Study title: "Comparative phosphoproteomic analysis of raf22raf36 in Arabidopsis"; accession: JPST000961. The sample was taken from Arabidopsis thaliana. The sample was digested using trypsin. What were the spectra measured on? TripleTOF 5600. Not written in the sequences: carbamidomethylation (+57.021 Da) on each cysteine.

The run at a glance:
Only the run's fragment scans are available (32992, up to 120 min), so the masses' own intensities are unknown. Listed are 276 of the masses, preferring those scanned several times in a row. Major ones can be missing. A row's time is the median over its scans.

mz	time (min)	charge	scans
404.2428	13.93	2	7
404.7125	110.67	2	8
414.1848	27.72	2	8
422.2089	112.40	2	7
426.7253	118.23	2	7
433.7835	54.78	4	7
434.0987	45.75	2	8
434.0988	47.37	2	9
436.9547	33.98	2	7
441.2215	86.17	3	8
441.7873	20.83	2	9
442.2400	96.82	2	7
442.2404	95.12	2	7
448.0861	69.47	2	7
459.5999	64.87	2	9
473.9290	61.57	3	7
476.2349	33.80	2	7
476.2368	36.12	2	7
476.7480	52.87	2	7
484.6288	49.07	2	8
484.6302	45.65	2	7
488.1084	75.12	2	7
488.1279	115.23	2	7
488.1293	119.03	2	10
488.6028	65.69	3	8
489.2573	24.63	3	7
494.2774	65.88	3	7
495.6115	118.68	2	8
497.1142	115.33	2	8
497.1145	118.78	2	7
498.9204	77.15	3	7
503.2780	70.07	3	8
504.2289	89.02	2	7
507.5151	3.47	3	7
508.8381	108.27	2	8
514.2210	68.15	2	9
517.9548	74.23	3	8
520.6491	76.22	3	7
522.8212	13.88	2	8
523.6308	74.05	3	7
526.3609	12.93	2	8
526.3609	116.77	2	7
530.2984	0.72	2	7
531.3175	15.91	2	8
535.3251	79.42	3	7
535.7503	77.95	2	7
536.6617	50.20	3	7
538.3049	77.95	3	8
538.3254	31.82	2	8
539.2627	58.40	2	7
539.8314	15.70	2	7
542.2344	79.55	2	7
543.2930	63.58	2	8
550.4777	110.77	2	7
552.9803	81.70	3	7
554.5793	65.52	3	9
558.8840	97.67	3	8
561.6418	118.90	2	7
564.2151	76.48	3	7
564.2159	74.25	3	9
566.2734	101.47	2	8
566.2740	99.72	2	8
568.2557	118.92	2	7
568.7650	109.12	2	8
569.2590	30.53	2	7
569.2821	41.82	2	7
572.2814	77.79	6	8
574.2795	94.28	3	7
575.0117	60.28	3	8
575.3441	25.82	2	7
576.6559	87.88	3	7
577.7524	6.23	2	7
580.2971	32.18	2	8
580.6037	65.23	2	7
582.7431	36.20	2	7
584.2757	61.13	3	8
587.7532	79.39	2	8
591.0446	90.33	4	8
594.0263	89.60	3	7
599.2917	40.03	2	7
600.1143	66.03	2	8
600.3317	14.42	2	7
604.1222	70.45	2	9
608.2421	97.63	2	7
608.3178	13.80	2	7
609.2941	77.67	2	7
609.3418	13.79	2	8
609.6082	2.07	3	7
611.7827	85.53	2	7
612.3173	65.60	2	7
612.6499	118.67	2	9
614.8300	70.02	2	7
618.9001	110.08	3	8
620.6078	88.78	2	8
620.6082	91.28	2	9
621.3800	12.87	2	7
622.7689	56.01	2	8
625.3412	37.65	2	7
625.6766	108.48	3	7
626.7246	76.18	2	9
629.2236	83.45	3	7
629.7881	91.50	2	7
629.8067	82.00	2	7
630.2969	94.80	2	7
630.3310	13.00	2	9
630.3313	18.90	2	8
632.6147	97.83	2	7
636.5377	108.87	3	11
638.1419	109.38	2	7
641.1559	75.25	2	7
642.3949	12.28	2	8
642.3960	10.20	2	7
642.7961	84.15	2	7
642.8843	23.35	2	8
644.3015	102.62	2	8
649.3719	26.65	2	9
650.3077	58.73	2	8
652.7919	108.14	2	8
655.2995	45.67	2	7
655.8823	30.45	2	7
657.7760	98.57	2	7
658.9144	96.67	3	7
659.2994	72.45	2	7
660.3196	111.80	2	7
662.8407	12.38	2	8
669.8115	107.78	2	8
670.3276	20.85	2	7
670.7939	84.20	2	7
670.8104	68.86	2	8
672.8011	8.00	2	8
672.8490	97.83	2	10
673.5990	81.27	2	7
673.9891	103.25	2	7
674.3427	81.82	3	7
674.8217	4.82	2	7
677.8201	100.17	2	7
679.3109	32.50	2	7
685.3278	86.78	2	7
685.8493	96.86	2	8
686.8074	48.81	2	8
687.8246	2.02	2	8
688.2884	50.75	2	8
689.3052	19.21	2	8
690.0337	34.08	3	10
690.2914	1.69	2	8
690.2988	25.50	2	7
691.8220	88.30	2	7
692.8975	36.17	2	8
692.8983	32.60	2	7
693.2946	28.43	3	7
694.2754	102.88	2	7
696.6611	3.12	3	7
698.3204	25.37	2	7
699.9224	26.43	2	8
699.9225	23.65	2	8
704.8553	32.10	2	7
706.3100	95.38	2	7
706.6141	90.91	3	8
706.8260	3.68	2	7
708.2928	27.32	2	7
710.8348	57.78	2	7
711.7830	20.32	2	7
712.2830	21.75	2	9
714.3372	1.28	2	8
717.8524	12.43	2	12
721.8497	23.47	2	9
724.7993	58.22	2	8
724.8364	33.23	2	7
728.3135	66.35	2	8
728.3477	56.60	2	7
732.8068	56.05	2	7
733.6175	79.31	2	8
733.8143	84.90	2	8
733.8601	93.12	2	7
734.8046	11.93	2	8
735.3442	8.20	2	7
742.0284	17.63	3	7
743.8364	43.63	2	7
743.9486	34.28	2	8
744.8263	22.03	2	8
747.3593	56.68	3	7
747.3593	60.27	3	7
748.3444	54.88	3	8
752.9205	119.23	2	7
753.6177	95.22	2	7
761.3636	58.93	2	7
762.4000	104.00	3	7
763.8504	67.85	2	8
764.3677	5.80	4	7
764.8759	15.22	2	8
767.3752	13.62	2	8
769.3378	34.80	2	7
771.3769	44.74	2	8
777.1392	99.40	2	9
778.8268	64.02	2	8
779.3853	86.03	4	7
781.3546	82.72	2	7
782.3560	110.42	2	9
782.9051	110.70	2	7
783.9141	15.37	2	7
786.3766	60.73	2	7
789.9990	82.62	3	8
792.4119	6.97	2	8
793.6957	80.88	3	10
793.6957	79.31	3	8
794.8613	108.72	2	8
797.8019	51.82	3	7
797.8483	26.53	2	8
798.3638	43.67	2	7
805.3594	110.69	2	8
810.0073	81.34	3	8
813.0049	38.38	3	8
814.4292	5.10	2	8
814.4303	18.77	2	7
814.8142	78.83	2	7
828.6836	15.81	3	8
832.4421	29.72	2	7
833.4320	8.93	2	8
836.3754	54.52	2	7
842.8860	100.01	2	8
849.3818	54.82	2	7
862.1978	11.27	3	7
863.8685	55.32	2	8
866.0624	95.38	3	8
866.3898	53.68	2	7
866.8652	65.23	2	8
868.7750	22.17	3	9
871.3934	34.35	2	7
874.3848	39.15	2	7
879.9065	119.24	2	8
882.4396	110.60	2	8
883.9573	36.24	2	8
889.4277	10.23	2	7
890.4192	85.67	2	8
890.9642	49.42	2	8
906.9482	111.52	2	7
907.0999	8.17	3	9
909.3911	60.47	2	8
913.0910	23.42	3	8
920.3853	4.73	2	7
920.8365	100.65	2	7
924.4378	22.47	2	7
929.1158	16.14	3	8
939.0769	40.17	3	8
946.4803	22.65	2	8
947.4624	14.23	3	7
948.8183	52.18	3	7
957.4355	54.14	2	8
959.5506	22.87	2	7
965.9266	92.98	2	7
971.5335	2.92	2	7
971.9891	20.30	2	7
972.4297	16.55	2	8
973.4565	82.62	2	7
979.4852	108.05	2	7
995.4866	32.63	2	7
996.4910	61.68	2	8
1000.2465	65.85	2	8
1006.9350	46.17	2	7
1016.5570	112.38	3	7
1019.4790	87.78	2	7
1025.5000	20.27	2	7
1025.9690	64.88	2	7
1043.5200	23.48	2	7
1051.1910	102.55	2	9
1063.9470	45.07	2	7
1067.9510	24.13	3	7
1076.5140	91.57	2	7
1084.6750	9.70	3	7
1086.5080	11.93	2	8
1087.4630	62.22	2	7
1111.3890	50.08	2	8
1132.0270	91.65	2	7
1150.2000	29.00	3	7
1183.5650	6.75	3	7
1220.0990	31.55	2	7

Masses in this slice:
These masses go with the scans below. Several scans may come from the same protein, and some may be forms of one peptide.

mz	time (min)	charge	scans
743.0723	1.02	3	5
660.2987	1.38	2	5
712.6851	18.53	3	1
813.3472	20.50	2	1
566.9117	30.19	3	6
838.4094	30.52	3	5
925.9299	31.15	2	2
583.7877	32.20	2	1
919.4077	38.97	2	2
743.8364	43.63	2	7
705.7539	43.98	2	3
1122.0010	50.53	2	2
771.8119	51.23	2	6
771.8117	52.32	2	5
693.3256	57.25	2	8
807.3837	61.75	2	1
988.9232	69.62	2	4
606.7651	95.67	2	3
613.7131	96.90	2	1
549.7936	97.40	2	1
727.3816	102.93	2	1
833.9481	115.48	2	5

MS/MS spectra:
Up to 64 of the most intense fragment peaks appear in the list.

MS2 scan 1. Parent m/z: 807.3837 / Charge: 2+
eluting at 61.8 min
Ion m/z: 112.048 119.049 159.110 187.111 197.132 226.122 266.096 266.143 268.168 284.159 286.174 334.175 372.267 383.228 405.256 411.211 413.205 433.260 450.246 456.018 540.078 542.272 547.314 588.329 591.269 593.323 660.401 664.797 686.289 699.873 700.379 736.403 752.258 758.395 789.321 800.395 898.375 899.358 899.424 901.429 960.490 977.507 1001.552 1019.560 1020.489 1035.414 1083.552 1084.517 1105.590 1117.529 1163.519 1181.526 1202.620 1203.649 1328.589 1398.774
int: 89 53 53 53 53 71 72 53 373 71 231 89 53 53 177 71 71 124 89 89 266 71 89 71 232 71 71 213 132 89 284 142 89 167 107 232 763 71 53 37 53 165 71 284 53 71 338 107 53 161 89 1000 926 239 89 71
Annotation: y3 +PKK = 372.267; y5 +M[Oxidation]S[Phospho] = 686.289; y7 +PD = 898.375; y10 +PSV = 1181.526; y10^2+ = 591.269; y11 +F = 1328.589; y11^2+ = 664.797; b2 +VS = 187.111; b3 +V = 286.174; y5-98 = 588.329; y7-98 = 800.395; y10-98 = 1083.552; y10-64 = 1117.529; y10-18 = 1163.519; y10-98^2+ = 542.272; b3-18 = 268.168; a2 = 159.110; precursor-98^2+ = 758.395; int PSV = 284.159; int SVF = 334.175
Match: VSVFPSVPDM[Oxidation]S[Phospho]PKK
P(correct): 90%
From: Retinoblastoma-related protein 1 (RBR1, Q9LKZ3)

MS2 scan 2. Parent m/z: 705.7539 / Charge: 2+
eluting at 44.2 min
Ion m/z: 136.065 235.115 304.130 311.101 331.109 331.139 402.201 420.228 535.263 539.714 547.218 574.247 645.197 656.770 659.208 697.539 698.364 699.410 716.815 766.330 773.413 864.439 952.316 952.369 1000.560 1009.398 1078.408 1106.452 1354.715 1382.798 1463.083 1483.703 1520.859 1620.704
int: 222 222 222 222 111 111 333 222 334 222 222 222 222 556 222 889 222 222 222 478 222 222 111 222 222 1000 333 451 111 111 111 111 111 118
Annotation: y3 +WSK = 420.228; y4 +D = 535.263; y6 +CA = 766.330; y8 +GE = 952.369; y9 +G = 1009.398; b2 +SF = 235.115; b6 = 645.197; y10-98 = 1078.408; y10-98^2+ = 539.714; b3-98 = 304.130; b6-98 = 547.218; precursor-98^2+ = 656.770
Match: SFS[Phospho]GGECADWSK
P(correct): 80%
Runners-up: S[Phospho]FSGGECADWSK (confidence 10%)
From: bZIP transcription factor 29 (BZIP29, Q8H1F0)

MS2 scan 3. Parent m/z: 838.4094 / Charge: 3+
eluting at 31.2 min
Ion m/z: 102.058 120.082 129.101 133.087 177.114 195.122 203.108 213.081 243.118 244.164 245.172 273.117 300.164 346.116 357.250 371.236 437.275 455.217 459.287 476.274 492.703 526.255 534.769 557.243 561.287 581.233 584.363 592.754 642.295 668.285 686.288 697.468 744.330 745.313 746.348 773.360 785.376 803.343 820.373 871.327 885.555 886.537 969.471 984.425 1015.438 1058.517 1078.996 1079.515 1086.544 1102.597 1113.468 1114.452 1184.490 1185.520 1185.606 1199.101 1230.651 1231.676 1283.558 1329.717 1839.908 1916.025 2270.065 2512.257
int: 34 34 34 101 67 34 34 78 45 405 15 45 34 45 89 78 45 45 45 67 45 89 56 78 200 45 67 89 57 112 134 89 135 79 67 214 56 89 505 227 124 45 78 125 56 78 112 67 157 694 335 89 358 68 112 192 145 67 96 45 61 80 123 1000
Annotation: y2 +PK = 244.164; y3 +L = 357.250; y6 +LNL = 697.468; y8 +ST = 885.555; y10 +GC = 1102.597; y11 +Q = 1230.651; y12 +V = 1329.717; b7 = 871.327; b8 +I = 984.425; b9 +E = 1113.468; b9^2+ = 557.243; b10 +A = 1184.490; b10^2+ = 592.754; b11 +V = 1283.558; b11^2+ = 642.295; b19^2+ = 1078.996; b20 +L = 2270.065; b5-98 = 561.287; b7-98 = 773.360; b11-98 = 1185.606; b20-98^2+ = 1086.544; int PDIE = 455.217; int PDIEA = 526.255; imm F = 120.082
Match: RTSS[Phospho]FPDIEAVQGCSTLNLLPK
P(correct): 50%
Runners-up: RTS[Phospho]SFPDIEAVQGCSTLNLLPK (confidence 35%); RT[Phospho]SSFPDIEAVQGCSTLNLLPK (confidence 15%)
From: F-box protein (DUF295) (ATFDB2, Q9SXC7)

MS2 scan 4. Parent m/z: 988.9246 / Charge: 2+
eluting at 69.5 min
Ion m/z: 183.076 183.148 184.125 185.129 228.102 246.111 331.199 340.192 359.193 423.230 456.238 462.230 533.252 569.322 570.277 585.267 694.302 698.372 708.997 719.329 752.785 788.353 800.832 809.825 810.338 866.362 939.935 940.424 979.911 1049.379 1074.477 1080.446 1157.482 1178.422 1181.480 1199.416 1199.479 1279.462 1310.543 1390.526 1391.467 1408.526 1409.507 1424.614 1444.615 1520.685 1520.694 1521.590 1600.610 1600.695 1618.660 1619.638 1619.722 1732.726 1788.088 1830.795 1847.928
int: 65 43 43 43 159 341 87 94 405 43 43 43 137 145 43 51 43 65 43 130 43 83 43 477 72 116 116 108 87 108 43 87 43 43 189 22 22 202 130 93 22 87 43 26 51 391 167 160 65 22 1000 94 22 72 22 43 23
Annotation: y5 = 533.252; y7 +GE = 719.329; y9 +YS[Phospho] = 1049.379; y10 +E = 1178.422; y11 +T = 1279.462; y12 +E = 1408.526; y13 +I = 1521.590; y14 +P = 1618.660; y14^2+ = 809.825; y15^2+ +L = 866.362; b3 +SSA = 246.111; b4 +L = 359.193; b5 +P = 456.238; b6 +I = 569.322; b7 +E = 698.372; b13 = 1444.615; y8-98 = 788.353; y10-98 = 1080.446; y11-98 = 1181.480; y12-98 = 1310.543; y12-18 = 1390.526; y12-17 = 1391.467; y13-17^2+ = 752.785; y14-98 = 1520.685; y14-18 = 1600.610; y14-18^2+ = 800.832; b3-18 = 228.102; b17-98 = 1732.726; a4 = 331.199; precursor-98^2+ = 939.935; precursor-18^2+ = 979.911; int AL = 185.129; int PIETE = 570.277
Match: SSALPIETEYS[Phospho]GEAGEEK
P(correct): 99%
From: Uncharacterized protein (At5g47690, A0A178U9B2)

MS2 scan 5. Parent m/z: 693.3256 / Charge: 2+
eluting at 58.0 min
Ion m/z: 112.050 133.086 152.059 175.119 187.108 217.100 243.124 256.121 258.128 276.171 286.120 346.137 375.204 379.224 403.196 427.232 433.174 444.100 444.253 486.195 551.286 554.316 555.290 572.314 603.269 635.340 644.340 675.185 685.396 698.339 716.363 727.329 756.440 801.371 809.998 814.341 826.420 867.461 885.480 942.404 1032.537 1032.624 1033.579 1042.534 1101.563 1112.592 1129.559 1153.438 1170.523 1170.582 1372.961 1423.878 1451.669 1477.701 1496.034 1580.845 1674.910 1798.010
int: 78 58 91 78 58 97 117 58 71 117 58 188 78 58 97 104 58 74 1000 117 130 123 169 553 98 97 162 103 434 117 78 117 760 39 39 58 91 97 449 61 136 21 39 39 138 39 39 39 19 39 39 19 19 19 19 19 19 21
Annotation: y1 +R = 175.119; y2 +T = 276.171; y4 +PA = 444.253; y5 +Q = 572.314; y6 +L = 685.396; y7 +A = 756.440; y8 +E = 885.480; y9 +F = 1032.537; b2 +VS = 187.108; b7 = 814.341; b8 +Q = 942.404; y4-17 = 427.232; y5-17 = 555.290; y8-18 = 867.461; y10-98 = 1101.563; y10-98^2+ = 551.286; b4-98 = 403.196; b6-98 = 603.269; b7-98 = 716.363; precursor-98^2+ = 644.340
Match: VSS[Phospho]FEALQPATR
P(correct): 99%
From: Uncharacterized protein (AN1_LOCUS6532, A0A654EU67)

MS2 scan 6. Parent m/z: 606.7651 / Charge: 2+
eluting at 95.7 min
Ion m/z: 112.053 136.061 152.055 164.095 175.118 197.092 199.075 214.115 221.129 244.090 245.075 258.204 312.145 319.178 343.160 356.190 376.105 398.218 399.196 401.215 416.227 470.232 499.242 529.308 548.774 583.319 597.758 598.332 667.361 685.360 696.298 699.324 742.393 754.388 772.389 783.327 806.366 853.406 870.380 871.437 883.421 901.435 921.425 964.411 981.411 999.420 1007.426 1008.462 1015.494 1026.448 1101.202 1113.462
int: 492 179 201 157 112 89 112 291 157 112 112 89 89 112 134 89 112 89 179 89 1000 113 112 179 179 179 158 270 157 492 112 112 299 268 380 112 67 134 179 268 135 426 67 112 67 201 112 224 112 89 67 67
Annotation: y1 +R = 175.118; y3 +GS = 319.178; y4 +P = 416.227; y5 +L = 529.308; y6 +S[Phospho] = 696.298; y7 +S = 783.327; y8 +S = 870.380; y9 +E = 999.420; y10 +N = 1113.462; b2 +VN = 214.115; b3 +E = 343.160; y4-18 = 398.218; y4-17 = 399.196; y6-98 = 598.332; y7-98 = 685.360; y8-98 = 772.389; y9-98 = 901.435; y9-18 = 981.411; y10-98 = 1015.494; b2-17 = 197.092; b7-98 = 699.324; b9-98 = 853.406; precursor-18^2+ = 597.758; int NE = 244.090
Match: VNESSS[Phospho]LPGSR
P(correct): 98%
From: J domain-containing protein required for chloroplast accumulation response 1 (JAC1, Q9C9Q4)

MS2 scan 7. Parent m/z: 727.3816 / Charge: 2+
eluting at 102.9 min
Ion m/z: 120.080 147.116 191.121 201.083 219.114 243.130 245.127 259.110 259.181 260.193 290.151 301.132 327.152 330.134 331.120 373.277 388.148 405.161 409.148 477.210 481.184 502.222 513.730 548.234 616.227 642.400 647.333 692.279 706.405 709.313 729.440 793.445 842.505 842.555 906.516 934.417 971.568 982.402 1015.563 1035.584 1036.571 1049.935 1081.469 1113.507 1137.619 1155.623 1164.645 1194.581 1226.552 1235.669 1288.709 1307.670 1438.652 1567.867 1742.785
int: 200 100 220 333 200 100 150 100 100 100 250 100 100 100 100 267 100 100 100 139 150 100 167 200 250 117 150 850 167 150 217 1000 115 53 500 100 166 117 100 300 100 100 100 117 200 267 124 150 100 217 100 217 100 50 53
Annotation: y2 +IK = 260.193; y3 +L = 373.277; y6 +SM[Oxidation]V = 706.405; y7 +S = 793.445; y8 +I = 906.516; y9 +E = 1035.584; y11 +AE = 1235.669; b2 +FA = 219.114; b3 +A = 290.151; b5 +EE = 548.234; b9 = 982.402; b10 +V = 1081.469; b11 +L = 1194.581; b12 +I = 1307.670; y9-64 = 971.568; a2 = 191.121; imm F = 120.080
Match: FAAEEISSM[Oxidation]VLIK
P(correct): 99%
From: Heat shock 70 kDa protein 1 (HSP70-1, P22953) (or a close relative)

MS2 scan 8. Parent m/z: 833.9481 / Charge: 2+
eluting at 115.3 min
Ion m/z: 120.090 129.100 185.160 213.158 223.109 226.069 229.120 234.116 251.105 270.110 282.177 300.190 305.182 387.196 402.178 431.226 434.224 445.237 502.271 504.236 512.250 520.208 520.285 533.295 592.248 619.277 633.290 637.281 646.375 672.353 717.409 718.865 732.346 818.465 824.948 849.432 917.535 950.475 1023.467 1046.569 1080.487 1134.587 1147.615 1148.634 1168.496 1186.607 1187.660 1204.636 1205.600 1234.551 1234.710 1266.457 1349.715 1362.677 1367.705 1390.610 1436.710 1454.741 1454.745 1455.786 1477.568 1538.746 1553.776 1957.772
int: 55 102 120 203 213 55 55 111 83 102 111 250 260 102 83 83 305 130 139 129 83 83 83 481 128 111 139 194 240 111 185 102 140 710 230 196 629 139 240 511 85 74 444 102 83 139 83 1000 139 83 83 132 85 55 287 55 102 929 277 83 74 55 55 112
Annotation: y3 +TGK = 305.182; y4 +E = 434.224; y5 +V = 533.295; y6 +I = 646.375; y7 +A = 717.409; y8 +T = 818.465; y9 +V = 917.535; y10 +E = 1046.569; y11 +T = 1147.615; y12 +G = 1204.636; y13 +Y = 1367.705; y14 +S = 1454.741; y15 +V = 1553.776; b2 +LV = 213.158; b3 +S = 300.190; b5 +YG = 520.285; b8 +TEV = 849.432; b9 +T = 950.475; b11 +AI = 1134.587; y1-18 = 129.100; y13-18 = 1349.715; y14-18 = 1436.710; y14-18^2+ = 718.865; b3-18 = 282.177; b4-18 = 445.237; b5-18 = 502.271; b7-18 = 732.346; precursor-18^2+ = 824.948
Match: LVSYGTEVTAIVETGK
P(correct): 99%
From: hypothetical protein (AT9943_LOCUS759, A0A5S9TFP6)

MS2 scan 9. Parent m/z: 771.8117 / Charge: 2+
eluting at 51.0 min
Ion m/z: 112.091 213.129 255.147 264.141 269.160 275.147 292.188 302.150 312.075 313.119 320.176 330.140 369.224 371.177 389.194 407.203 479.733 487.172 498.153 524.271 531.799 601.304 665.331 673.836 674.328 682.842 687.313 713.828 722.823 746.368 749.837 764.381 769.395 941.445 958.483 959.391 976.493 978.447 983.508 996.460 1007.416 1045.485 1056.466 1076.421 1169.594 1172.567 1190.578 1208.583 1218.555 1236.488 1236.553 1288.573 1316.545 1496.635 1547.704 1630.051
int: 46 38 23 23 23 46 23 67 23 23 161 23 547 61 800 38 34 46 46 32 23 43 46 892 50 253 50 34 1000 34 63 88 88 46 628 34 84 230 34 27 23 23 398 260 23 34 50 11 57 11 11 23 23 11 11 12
Annotation: y3 +PPR = 369.224; y7 = 959.391; y8 +P = 1056.466; b2 +RY = 320.176; b3 +S[Phospho] = 487.172; b7 = 1007.416; y2-17 = 255.147; y5-98 = 601.304; y6-98 = 764.381; y8-98 = 958.483; y10-98 = 1288.573; b3-98 = 389.194; b6-98 = 746.368; b8-98 = 1076.421; precursor-98^2+ = 722.823
Match: RYS[Phospho]PPYYS[Phospho]PPR
P(correct): 99%
From: Serine/arginine-rich SC35-like splicing factor SCL30 (SCL30, Q8L3X8)

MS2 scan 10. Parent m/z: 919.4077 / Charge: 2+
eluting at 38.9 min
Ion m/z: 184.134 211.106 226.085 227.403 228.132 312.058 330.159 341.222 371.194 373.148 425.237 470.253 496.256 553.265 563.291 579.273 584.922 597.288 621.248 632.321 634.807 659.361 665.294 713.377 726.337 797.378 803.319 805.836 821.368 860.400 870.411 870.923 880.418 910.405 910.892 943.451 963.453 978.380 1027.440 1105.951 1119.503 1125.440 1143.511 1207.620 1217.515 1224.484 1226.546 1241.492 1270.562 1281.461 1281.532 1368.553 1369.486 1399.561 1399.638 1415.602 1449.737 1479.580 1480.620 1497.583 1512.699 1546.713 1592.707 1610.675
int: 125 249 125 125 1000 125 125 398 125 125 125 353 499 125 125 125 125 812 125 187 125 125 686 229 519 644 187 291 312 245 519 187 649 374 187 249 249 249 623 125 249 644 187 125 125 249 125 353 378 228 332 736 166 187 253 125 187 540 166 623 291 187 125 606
Annotation: y4 = 496.256; y5 +T = 597.288; y6 +E = 726.337; y7 +A = 797.378; y8 +T[Phospho] = 978.380; y9 +M[Oxidation] = 1125.440; y10 +V = 1224.484; y11 +G = 1281.532; y12 +S = 1368.553; y13 +E = 1497.583; y14 +I = 1610.675; y14^2+ = 805.836; b2 +VQ = 228.132; b3 +I = 341.222; b4 +E = 470.253; b7 +SGV = 713.377; b8 +M[Oxidation] = 860.400; b11 +T[Phospho]AE = 1241.492; b13 +TG = 1399.561; y5-18 = 579.273; y8-98 = 880.418; y9-98 = 1027.440; y11-64 = 1217.515; y12-98 = 1270.562; y13-98 = 1399.638; y13-18 = 1479.580; y14-98 = 1512.699; b2-17 = 211.106; b9-98 = 943.451; b11-98 = 1143.511; precursor-98^2+ = 870.411; precursor-18^2+ = 910.405; precursor-17^2+ = 910.892
Match: VQIESGVM[Oxidation]T[Phospho]AETGTYR
P(correct): 99%
From: Serine/threonine-protein kinase STY8 (STY8, O22558)

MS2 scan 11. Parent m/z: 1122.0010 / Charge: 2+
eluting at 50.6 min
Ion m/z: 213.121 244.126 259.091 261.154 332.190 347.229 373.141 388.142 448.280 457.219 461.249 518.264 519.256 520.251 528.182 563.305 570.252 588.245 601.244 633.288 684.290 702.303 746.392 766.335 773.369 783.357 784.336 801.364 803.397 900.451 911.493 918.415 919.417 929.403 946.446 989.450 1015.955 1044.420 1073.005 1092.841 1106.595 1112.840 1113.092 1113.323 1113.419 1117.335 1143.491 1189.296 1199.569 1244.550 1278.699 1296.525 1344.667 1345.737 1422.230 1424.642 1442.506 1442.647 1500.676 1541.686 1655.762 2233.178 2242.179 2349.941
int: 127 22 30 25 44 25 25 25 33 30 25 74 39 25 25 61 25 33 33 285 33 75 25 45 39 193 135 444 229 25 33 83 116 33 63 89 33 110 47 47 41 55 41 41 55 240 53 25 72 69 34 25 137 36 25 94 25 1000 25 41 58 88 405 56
Annotation: y3 +TVK = 347.229; y4 +T = 448.280; y5 +D = 563.305; y9 = 929.403; y10 +D = 1044.420; y11 +V = 1143.491; y12 +T = 1244.550; y14 +PT = 1442.647; y15 +V = 1541.686; y16 +N = 1655.762; b5 = 588.245; b6 +N = 702.303; b7 +V = 801.364; b11 = 1199.569; y10-98 = 946.446; y14-98 = 1344.667; y14-18 = 1424.642; b6-18 = 684.290; b7-18 = 783.357; b7-17 = 784.336; a7 = 773.369; precursor-98^2+ = 1073.005; int EE = 259.091
Match: SIEEENVPTTVDS[Phospho]GAADTTVK
P(correct): 99%
From: Histone H1.2 (At2g30620, P26569)

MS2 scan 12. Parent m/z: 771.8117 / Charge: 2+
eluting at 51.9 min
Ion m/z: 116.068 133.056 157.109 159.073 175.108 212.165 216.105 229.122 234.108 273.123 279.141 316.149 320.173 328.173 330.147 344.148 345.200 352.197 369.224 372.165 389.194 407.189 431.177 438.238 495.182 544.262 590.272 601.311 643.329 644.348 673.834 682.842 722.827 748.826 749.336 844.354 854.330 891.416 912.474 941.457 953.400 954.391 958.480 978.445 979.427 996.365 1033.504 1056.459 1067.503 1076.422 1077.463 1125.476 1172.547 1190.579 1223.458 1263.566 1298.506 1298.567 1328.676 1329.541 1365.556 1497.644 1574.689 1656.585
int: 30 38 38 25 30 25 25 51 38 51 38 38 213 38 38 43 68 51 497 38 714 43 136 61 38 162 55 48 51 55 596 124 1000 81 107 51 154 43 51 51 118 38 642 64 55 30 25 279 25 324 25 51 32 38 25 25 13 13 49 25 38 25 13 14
Same precursor as scan 9. Recurring here: that scan's b2, y3 and y8.
Annotation: y3 +PPR = 369.224; y8 = 1056.459; y9 +S[Phospho] = 1223.458; b2 +RY = 320.173; y1-18 = 157.109; y3-17 = 352.197; y5-98 = 601.311; y8-98 = 958.480; y9-98 = 1125.476; b3-98 = 389.194; b8-98 = 1076.422; precursor-98^2+ = 722.827
Match: RYS[Phospho]PPYYS[Phospho]PPR
P(correct): 95%
From: Serine/arginine-rich SC35-like splicing factor SCL30 (SCL30, Q8L3X8)

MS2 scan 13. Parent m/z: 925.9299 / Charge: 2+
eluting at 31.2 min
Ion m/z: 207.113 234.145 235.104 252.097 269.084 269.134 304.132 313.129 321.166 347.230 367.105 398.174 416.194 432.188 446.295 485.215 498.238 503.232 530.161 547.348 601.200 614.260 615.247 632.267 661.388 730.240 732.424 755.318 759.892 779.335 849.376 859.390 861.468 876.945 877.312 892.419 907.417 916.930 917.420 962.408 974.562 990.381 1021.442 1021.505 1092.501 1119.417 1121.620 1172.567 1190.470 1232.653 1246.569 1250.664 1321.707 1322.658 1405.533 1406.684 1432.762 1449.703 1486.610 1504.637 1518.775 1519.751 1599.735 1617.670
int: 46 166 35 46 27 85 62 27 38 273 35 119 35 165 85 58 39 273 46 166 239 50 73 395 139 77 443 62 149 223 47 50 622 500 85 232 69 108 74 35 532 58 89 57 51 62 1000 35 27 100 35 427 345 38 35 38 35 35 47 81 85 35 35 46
Annotation: y2 +SK = 234.145; y3 +L = 347.230; y4 +V = 446.295; y5 +T = 547.348; y6 +N = 661.388; y7 +A = 732.424; y8 +E = 861.468; y9 +L = 974.562; y10 +F = 1121.620; y11 +E = 1250.664; y12 +A = 1321.707; b2 +SF = 235.104; b4 +S[Phospho]Q = 530.161; b5 +A = 601.200; b6 +E = 730.240; b7 +F = 877.312; b8 +L = 990.381; b9 +E = 1119.417; b10 +A = 1190.470; b13 +NTV = 1504.637; y11-18 = 1232.653; y14-98 = 1518.775; y14-98^2+ = 759.892; b3-98 = 304.132; b4-98 = 432.188; b5-98 = 503.232; b6-98 = 632.267; b7-98 = 779.335; b8-98 = 892.419; b10-98 = 1092.501; b13-98 = 1406.684; b13-18 = 1486.610; b14-98 = 1519.751; b14-18 = 1599.735; a2 = 207.113; a8 = 962.408; precursor-98^2+ = 876.945; precursor-18^2+ = 916.930; precursor-17^2+ = 917.420
Match: SFS[Phospho]QAEFLEANTVLSK
P(correct): 98%
From: Putative glutamine amidotransferase GAT1_2.1 (GAT1_2.1, Q8H0Z4)

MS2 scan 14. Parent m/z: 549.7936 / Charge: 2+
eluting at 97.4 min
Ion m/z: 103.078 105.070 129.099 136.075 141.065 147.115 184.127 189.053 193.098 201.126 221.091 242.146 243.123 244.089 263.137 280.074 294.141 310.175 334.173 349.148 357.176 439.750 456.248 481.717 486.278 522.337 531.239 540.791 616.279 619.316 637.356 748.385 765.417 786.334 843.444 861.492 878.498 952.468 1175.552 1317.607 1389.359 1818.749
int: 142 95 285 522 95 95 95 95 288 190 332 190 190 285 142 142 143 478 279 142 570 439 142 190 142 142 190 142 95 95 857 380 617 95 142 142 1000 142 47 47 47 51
Annotation: y1 +K = 147.115; y2 +Y = 310.175; y4 +LV = 522.337; y5 +D = 637.356; y6 +Q = 765.417; y7 +L = 878.498; y7^2+ = 439.750; b2 +GY = 221.091; b3 +L = 334.173; b8 = 952.468; y6-17 = 748.385; a2 = 193.098; precursor-18^2+ = 540.791; int VY = 263.137; int LQD = 357.176; int QDLV = 456.248; imm Y = 136.075
Match: GYLQDLVYK
P(correct): 99%
From: Thylakoid lumenal 16.5 kDa protein, chloroplastic (At4g02530, O22773)

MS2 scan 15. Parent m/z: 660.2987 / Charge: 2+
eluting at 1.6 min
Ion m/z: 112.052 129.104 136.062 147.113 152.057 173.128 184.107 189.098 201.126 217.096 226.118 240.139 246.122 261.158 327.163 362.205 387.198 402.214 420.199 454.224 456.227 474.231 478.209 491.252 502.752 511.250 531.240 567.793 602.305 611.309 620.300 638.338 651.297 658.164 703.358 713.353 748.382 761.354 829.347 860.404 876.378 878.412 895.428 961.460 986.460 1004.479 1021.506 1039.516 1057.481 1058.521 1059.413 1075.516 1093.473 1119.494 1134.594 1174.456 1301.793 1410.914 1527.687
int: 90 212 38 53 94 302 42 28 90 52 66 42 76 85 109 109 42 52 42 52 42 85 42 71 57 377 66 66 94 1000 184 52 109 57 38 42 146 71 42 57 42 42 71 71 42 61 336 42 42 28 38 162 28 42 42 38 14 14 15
Annotation: y1 +K = 147.113; y2 +N = 261.158; y3 +T = 362.205; y4 +E = 491.252; y5 +E = 620.300; y6 +K = 748.382; y9 +GS[Phospho]F = 1119.494; b2 +SL = 201.126; b7 = 829.347; y1-18 = 129.104; y7-17 = 878.412; y9-98 = 1021.506; y9-98^2+ = 511.250; y10-98 = 1134.594; y10-98^2+ = 567.793; b3-18 = 240.139; b4-98 = 327.163; b5-98 = 474.231; b8-98 = 860.404; b9-98 = 961.460; b10-98 = 1075.516; a2 = 173.128; precursor-98^2+ = 611.309; precursor-18^2+ = 651.297
Match: SLGS[Phospho]FKEETNK
P(correct): 99%
From: Patellin-5 (PATL5, Q9M0R2)

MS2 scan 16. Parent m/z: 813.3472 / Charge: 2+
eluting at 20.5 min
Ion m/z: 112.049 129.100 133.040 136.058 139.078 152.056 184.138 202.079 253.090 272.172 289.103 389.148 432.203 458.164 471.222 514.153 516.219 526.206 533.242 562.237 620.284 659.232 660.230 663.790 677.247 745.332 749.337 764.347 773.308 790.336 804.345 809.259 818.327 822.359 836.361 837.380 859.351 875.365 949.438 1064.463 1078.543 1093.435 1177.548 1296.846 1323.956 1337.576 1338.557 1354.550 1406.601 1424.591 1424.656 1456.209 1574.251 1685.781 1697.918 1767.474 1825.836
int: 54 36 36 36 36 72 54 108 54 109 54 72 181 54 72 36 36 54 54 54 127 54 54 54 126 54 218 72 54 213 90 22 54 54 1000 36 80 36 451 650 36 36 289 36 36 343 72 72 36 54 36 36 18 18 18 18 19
Annotation: y2 +PR = 272.172; y3 +C = 432.203; y4 +T = 533.242; y5 +S = 620.284; y6 +E = 749.337; y7 +S = 836.361; y8 +I = 949.438; y9 +D = 1064.463; y10 +L = 1177.548; y11 +C = 1337.576; y12 +S = 1424.591; b2 +NS = 202.079; b5 +SCL = 562.237; b6 +D = 677.247; b7 +I = 790.336; b10 +SES = 1093.435; b12 +TC = 1354.550; y4-17 = 516.219; y12-18 = 1406.601; b6-18 = 659.232; b6-17 = 660.230; b7-17 = 773.308; b8-18 = 859.351; precursor-18^2+ = 804.345; int CLD = 389.148
Match: NSSCLDISESTCPR
P(correct): 99%
From: Probable thionin-2.4 (At1g66100, Q9C8D6)

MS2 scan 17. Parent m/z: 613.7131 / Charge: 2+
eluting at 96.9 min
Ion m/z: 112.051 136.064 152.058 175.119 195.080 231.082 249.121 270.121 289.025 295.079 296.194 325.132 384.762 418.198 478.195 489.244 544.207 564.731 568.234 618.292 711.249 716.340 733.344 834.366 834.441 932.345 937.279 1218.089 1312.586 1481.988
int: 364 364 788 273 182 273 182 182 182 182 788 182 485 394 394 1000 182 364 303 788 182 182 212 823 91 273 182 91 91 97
Annotation: y1 +R = 175.119; y3 +QD = 418.198; y4 +A = 489.244; y5 +E = 618.292; y7 +S[Phospho]F = 932.345; b2 +M[Oxidation]M[Oxidation] = 295.079; b7 = 937.279; y7-98 = 834.366; b2-64 = 231.082; b6-98 = 711.249; precursor-98^2+ = 564.731
Match: M[Oxidation]M[Oxidation]S[Phospho]FEAQDR
P(correct): 99%
From: GYF domain-containing protein (At1g24300, F4I983)

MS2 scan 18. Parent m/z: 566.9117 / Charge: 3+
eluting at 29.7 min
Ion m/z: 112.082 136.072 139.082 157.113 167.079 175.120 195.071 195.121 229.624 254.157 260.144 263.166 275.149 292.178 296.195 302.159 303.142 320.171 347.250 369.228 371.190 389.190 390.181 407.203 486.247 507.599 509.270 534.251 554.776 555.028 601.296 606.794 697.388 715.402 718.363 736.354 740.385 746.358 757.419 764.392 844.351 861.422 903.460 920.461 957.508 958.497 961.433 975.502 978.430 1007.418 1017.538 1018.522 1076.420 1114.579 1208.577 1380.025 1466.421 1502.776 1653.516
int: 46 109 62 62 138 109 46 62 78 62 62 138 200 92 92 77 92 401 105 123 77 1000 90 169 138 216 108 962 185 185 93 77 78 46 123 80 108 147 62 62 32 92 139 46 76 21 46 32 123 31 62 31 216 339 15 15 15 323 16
Annotation: y1 +R = 175.120; y4^2+ +PPR = 263.166; y9^2+ = 606.794; b2 +RY = 320.171; b6 = 844.351; b7 +Y = 1007.418; y6-98 = 757.419; y7-98 = 920.461; y8-98 = 1017.538; y8-98^2+ = 509.270; y9-98 = 1114.579; b2-18 = 302.159; b2-17 = 303.142; b3-98 = 389.190; b4-98 = 486.247; b6-98 = 746.358; b8-98 = 1076.420; a2 = 292.178; precursor-98^3+ = 534.251
Match: RYS[Phospho]PPYYS[Phospho]PPRR
P(correct): 98%
From: Serine/arginine-rich SC35-like splicing factor SCL30 (SCL30, Q8L3X8)

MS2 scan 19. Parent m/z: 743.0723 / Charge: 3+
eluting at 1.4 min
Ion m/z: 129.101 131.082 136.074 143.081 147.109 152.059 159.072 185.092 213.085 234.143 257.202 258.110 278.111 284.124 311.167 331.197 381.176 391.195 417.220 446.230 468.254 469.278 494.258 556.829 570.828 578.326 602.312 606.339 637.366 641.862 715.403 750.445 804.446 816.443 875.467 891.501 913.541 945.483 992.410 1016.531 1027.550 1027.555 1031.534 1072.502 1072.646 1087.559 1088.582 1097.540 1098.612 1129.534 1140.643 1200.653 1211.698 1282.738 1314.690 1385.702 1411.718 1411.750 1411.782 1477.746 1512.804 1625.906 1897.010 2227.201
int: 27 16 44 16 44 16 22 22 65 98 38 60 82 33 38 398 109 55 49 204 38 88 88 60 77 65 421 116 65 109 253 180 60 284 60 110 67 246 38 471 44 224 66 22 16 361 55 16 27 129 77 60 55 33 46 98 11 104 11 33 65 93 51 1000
Annotation: y2 +SK = 234.143; y3 +P = 331.197; y4 +D = 446.230; y6 +GV = 602.312; y7 +L = 715.403; y8 +T = 816.443; y9 +E = 945.483; y10 +A = 1016.531; y11 +A = 1087.559; y12 +L = 1200.653; y13 +N = 1314.690; y14 +Y = 1477.746; b2 +KK = 257.202; b2^2+ = 129.101; b4 +PD = 469.278; b6 +PA = 637.366; b7 +I = 750.445; b9 +YN = 1027.555; b10 +L = 1140.643; b10^2+ = 570.828; b11 +A = 1211.698; b11^2+ = 606.339; b12 +A = 1282.738; b12^2+ = 641.862; b13 +E = 1411.750; b14 +T = 1512.804; b15 +L = 1625.906; b17^2+ +GV = 891.501; b18 +D = 1897.010; b15-18^2+ = 804.446; precursor = 2227.201; int AA = 143.081; int PS = 185.092; int DPA = 284.124; int PDPA = 381.176; int IYN = 391.195; int PDPAI = 494.258; imm Y = 136.074
Match: KKPDPAIYNLAAETLGVDPSK
P(correct): 99%
From: hypothetical protein (AT9943_LOCUS13066, A0A7G2EW72)

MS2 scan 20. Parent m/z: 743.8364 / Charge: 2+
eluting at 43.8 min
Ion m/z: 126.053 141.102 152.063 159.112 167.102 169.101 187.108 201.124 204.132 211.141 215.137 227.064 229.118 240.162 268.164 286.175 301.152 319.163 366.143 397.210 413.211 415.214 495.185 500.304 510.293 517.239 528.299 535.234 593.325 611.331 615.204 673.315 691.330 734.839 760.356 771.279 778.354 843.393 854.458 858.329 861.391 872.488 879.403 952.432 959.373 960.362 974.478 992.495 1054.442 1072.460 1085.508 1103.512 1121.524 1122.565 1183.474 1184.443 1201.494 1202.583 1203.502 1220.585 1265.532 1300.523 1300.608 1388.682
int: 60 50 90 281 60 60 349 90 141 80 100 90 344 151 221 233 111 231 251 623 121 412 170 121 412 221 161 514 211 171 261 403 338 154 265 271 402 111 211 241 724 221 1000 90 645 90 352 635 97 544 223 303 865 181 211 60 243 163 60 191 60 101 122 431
Annotation: y2 +GK = 204.132; y3 +D = 319.163; y5 +SE = 535.234; y7 +GV = 691.330; y8 +S[Phospho] = 858.329; y9 +T = 959.373; y10 +L = 1072.460; y11 +E = 1201.494; b2 +SV = 187.108; b3 +V = 286.175; b4 +E = 415.214; b5 +L = 528.299; b9 = 952.432; y3-18 = 301.152; y7-18 = 673.315; y8-98 = 760.356; y9-98 = 861.391; y10-98 = 974.478; y10-18 = 1054.442; y11-98 = 1103.512; y11-18 = 1183.474; y12-98 = 1202.583; b3-18 = 268.164; b4-18 = 397.210; b5-18 = 510.293; b6-18 = 611.331; b9-98 = 854.458; b12-18 = 1265.532; a2 = 159.112; a5 = 500.304; precursor-18^2+ = 734.839; int VE-28 = 201.124; int LT = 215.137; int VE = 229.118
Match: SVVELTS[Phospho]GVSEDGK
P(correct): 55%
Runners-up: SVVELTSGVS[Phospho]EDGK (confidence 30%); SVVELT[Phospho]SGVSEDGK (confidence 15%)
From: Oligouridylate-binding protein 1B (UBP1B, Q9LQI9)

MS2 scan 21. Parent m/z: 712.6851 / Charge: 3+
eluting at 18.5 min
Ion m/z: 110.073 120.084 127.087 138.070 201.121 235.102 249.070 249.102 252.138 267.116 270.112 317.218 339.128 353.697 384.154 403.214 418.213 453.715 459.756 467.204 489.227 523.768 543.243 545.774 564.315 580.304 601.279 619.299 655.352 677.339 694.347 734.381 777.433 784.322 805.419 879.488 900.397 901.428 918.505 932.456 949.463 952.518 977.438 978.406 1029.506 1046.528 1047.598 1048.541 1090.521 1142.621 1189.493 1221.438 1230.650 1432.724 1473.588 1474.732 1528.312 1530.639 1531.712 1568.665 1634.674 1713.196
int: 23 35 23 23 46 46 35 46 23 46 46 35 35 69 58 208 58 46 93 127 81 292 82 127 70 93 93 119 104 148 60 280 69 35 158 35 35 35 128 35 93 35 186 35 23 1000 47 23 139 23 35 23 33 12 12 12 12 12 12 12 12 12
Annotation: y10 = 1046.528; y10^2+ = 523.768; y11^2+ +I = 580.304; y12 +A = 1230.650; b8^2+ = 453.715; b9 +A = 977.438; b9^2+ = 489.227; b10 +I = 1090.521; b10^2+ = 545.774; y10-17 = 1029.506; int DPG = 270.112
Match: DMM[Oxidation]DKLVGAISKSDPGVSNR
P(correct): 35%
Runners-up: DM[Oxidation]MDKLVGAISKSDPGVSNR (confidence 25%)
From: Protein prenylyltransferase superfamily protein (MJG14.18, F4K5W3), if the peptide is right

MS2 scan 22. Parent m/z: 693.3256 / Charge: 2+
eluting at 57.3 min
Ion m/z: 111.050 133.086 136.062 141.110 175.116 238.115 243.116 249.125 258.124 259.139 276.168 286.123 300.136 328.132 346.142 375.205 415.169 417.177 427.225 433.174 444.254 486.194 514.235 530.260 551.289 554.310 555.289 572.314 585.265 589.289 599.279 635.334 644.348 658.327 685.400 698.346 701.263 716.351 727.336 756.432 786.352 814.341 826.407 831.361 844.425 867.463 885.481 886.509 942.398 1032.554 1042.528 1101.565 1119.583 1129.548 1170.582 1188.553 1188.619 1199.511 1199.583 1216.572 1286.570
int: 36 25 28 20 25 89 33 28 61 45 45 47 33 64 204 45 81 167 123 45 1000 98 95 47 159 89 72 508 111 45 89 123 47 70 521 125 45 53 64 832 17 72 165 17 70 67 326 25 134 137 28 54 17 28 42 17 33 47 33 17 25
The same precursor as scan 5. The peaks in common include that scan's y1, y2, y4, y5, y6, y7, y8 and y9.
Annotation: y1 +R = 175.116; y2 +T = 276.168; y4 +PA = 444.254; y5 +Q = 572.314; y6 +L = 685.400; y7 +A = 756.432; y8 +E = 885.481; y9 +F = 1032.554; y11 +SS[Phospho] = 1286.570; b6 = 701.263; b7 +L = 814.341; b8 +Q = 942.398; y2-17 = 259.139; y4-17 = 427.225; y5-18 = 554.310; y5-17 = 555.289; y8-18 = 867.463; y10-98 = 1101.565; y10-98^2+ = 551.289; y11-98 = 1188.619; b7-98 = 716.351; b8-98 = 844.425; precursor-98^2+ = 644.348
Match: VSS[Phospho]FEALQPATR
P(correct): 65%
Runners-up: VS[Phospho]SFEALQPATR (confidence 30%)
From: Uncharacterized protein (AN1_LOCUS6532, A0A654EU67)

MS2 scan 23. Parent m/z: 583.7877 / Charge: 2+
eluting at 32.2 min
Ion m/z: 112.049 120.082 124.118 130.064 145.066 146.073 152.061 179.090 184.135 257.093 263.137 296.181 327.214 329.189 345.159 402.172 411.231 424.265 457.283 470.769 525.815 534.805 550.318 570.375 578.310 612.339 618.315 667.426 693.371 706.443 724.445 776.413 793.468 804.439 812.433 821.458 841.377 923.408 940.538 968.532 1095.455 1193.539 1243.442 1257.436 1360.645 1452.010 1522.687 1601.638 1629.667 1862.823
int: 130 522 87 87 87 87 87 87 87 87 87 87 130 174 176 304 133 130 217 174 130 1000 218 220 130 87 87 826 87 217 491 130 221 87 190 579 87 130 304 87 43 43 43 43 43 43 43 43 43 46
Annotation: y4 = 457.283; y5 +L = 570.375; y6 +P = 667.426; y7 +G = 724.445; b9 = 923.408; y8-98 = 793.468; y9-98 = 940.538; y9-98^2+ = 470.769; b4-98 = 345.159; b5-98 = 402.172; precursor-98^2+ = 534.805; int LGR = 327.214; int PLGR = 424.265; imm F = 120.082
Match: GAFS[Phospho]GPLGRPK
P(correct): 99%
From: Respiratory burst oxidase homolog protein D (RBOHD, Q9FIJ0)

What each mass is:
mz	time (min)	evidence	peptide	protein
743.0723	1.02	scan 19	KKPDPAIYNLAAETLGVDPSK	hypothetical protein (A0A7G2EW72)
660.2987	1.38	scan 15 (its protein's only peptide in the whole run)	SLGS[Phospho]FKEETNK	PATL5 (rests on one peptide)
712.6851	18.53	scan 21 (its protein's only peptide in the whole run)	DMM[Oxidation]DKLVGAISKSDPGVSNR (only a guess)	MJG14.18, if the peptide is right (rests on one peptide)
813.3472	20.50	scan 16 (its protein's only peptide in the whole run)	NSSCLDISESTCPR	At1g66100 (rests on one peptide)
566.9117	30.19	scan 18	RYS[Phospho]PPYYS[Phospho]PPRR	SCL30
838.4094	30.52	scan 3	RTSS[Phospho]FPDIEAVQGCSTLNLLPK (site uncertain)	ATFDB2
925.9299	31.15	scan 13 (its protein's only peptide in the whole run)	SFS[Phospho]QAEFLEANTVLSK	GAT1_2.1 (rests on one peptide)
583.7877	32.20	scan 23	GAFS[Phospho]GPLGRPK	RBOHD
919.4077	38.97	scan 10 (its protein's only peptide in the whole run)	VQIESGVM[Oxidation]T[Phospho]AETGTYR	STY8 (rests on one peptide)
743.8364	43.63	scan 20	SVVELTS[Phospho]GVSEDGK (site uncertain)	UBP1B
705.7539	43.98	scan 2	SFS[Phospho]GGECADWSK (site uncertain)	BZIP29
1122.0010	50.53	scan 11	SIEEENVPTTVDS[Phospho]GAADTTVK	At2g30620
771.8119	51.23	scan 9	RYS[Phospho]PPYYS[Phospho]PPR	SCL30
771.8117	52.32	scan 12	RYS[Phospho]PPYYS[Phospho]PPR	SCL30
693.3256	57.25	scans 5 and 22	VSS[Phospho]FEALQPATR	Uncharacterized protein (A0A654EU67)
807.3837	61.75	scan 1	VSVFPSVPDM[Oxidation]S[Phospho]PKK	RBR1
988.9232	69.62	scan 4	SSALPIETEYS[Phospho]GEAGEEK	Uncharacterized protein (A0A178U9B2)
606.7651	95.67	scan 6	VNESSS[Phospho]LPGSR	JAC1
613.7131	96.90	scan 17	M[Oxidation]M[Oxidation]S[Phospho]FEAQDR	GYF domain-containing protein (F4I983)
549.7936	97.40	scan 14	GYLQDLVYK	At4g02530
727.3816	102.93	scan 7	FAAEEISSM[Oxidation]VLIK	HSP70-1 (or a close relative)
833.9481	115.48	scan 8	LVSYGTEVTAIVETGK	hypothetical protein (A0A5S9TFP6)

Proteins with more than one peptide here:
- Scans 9, 12 and 18: 2 peptides of Serine/arginine-rich SC35-like splicing factor SCL30 (SCL30, Q8L3X8). These scans cover residues 3-14 of its 262 residues.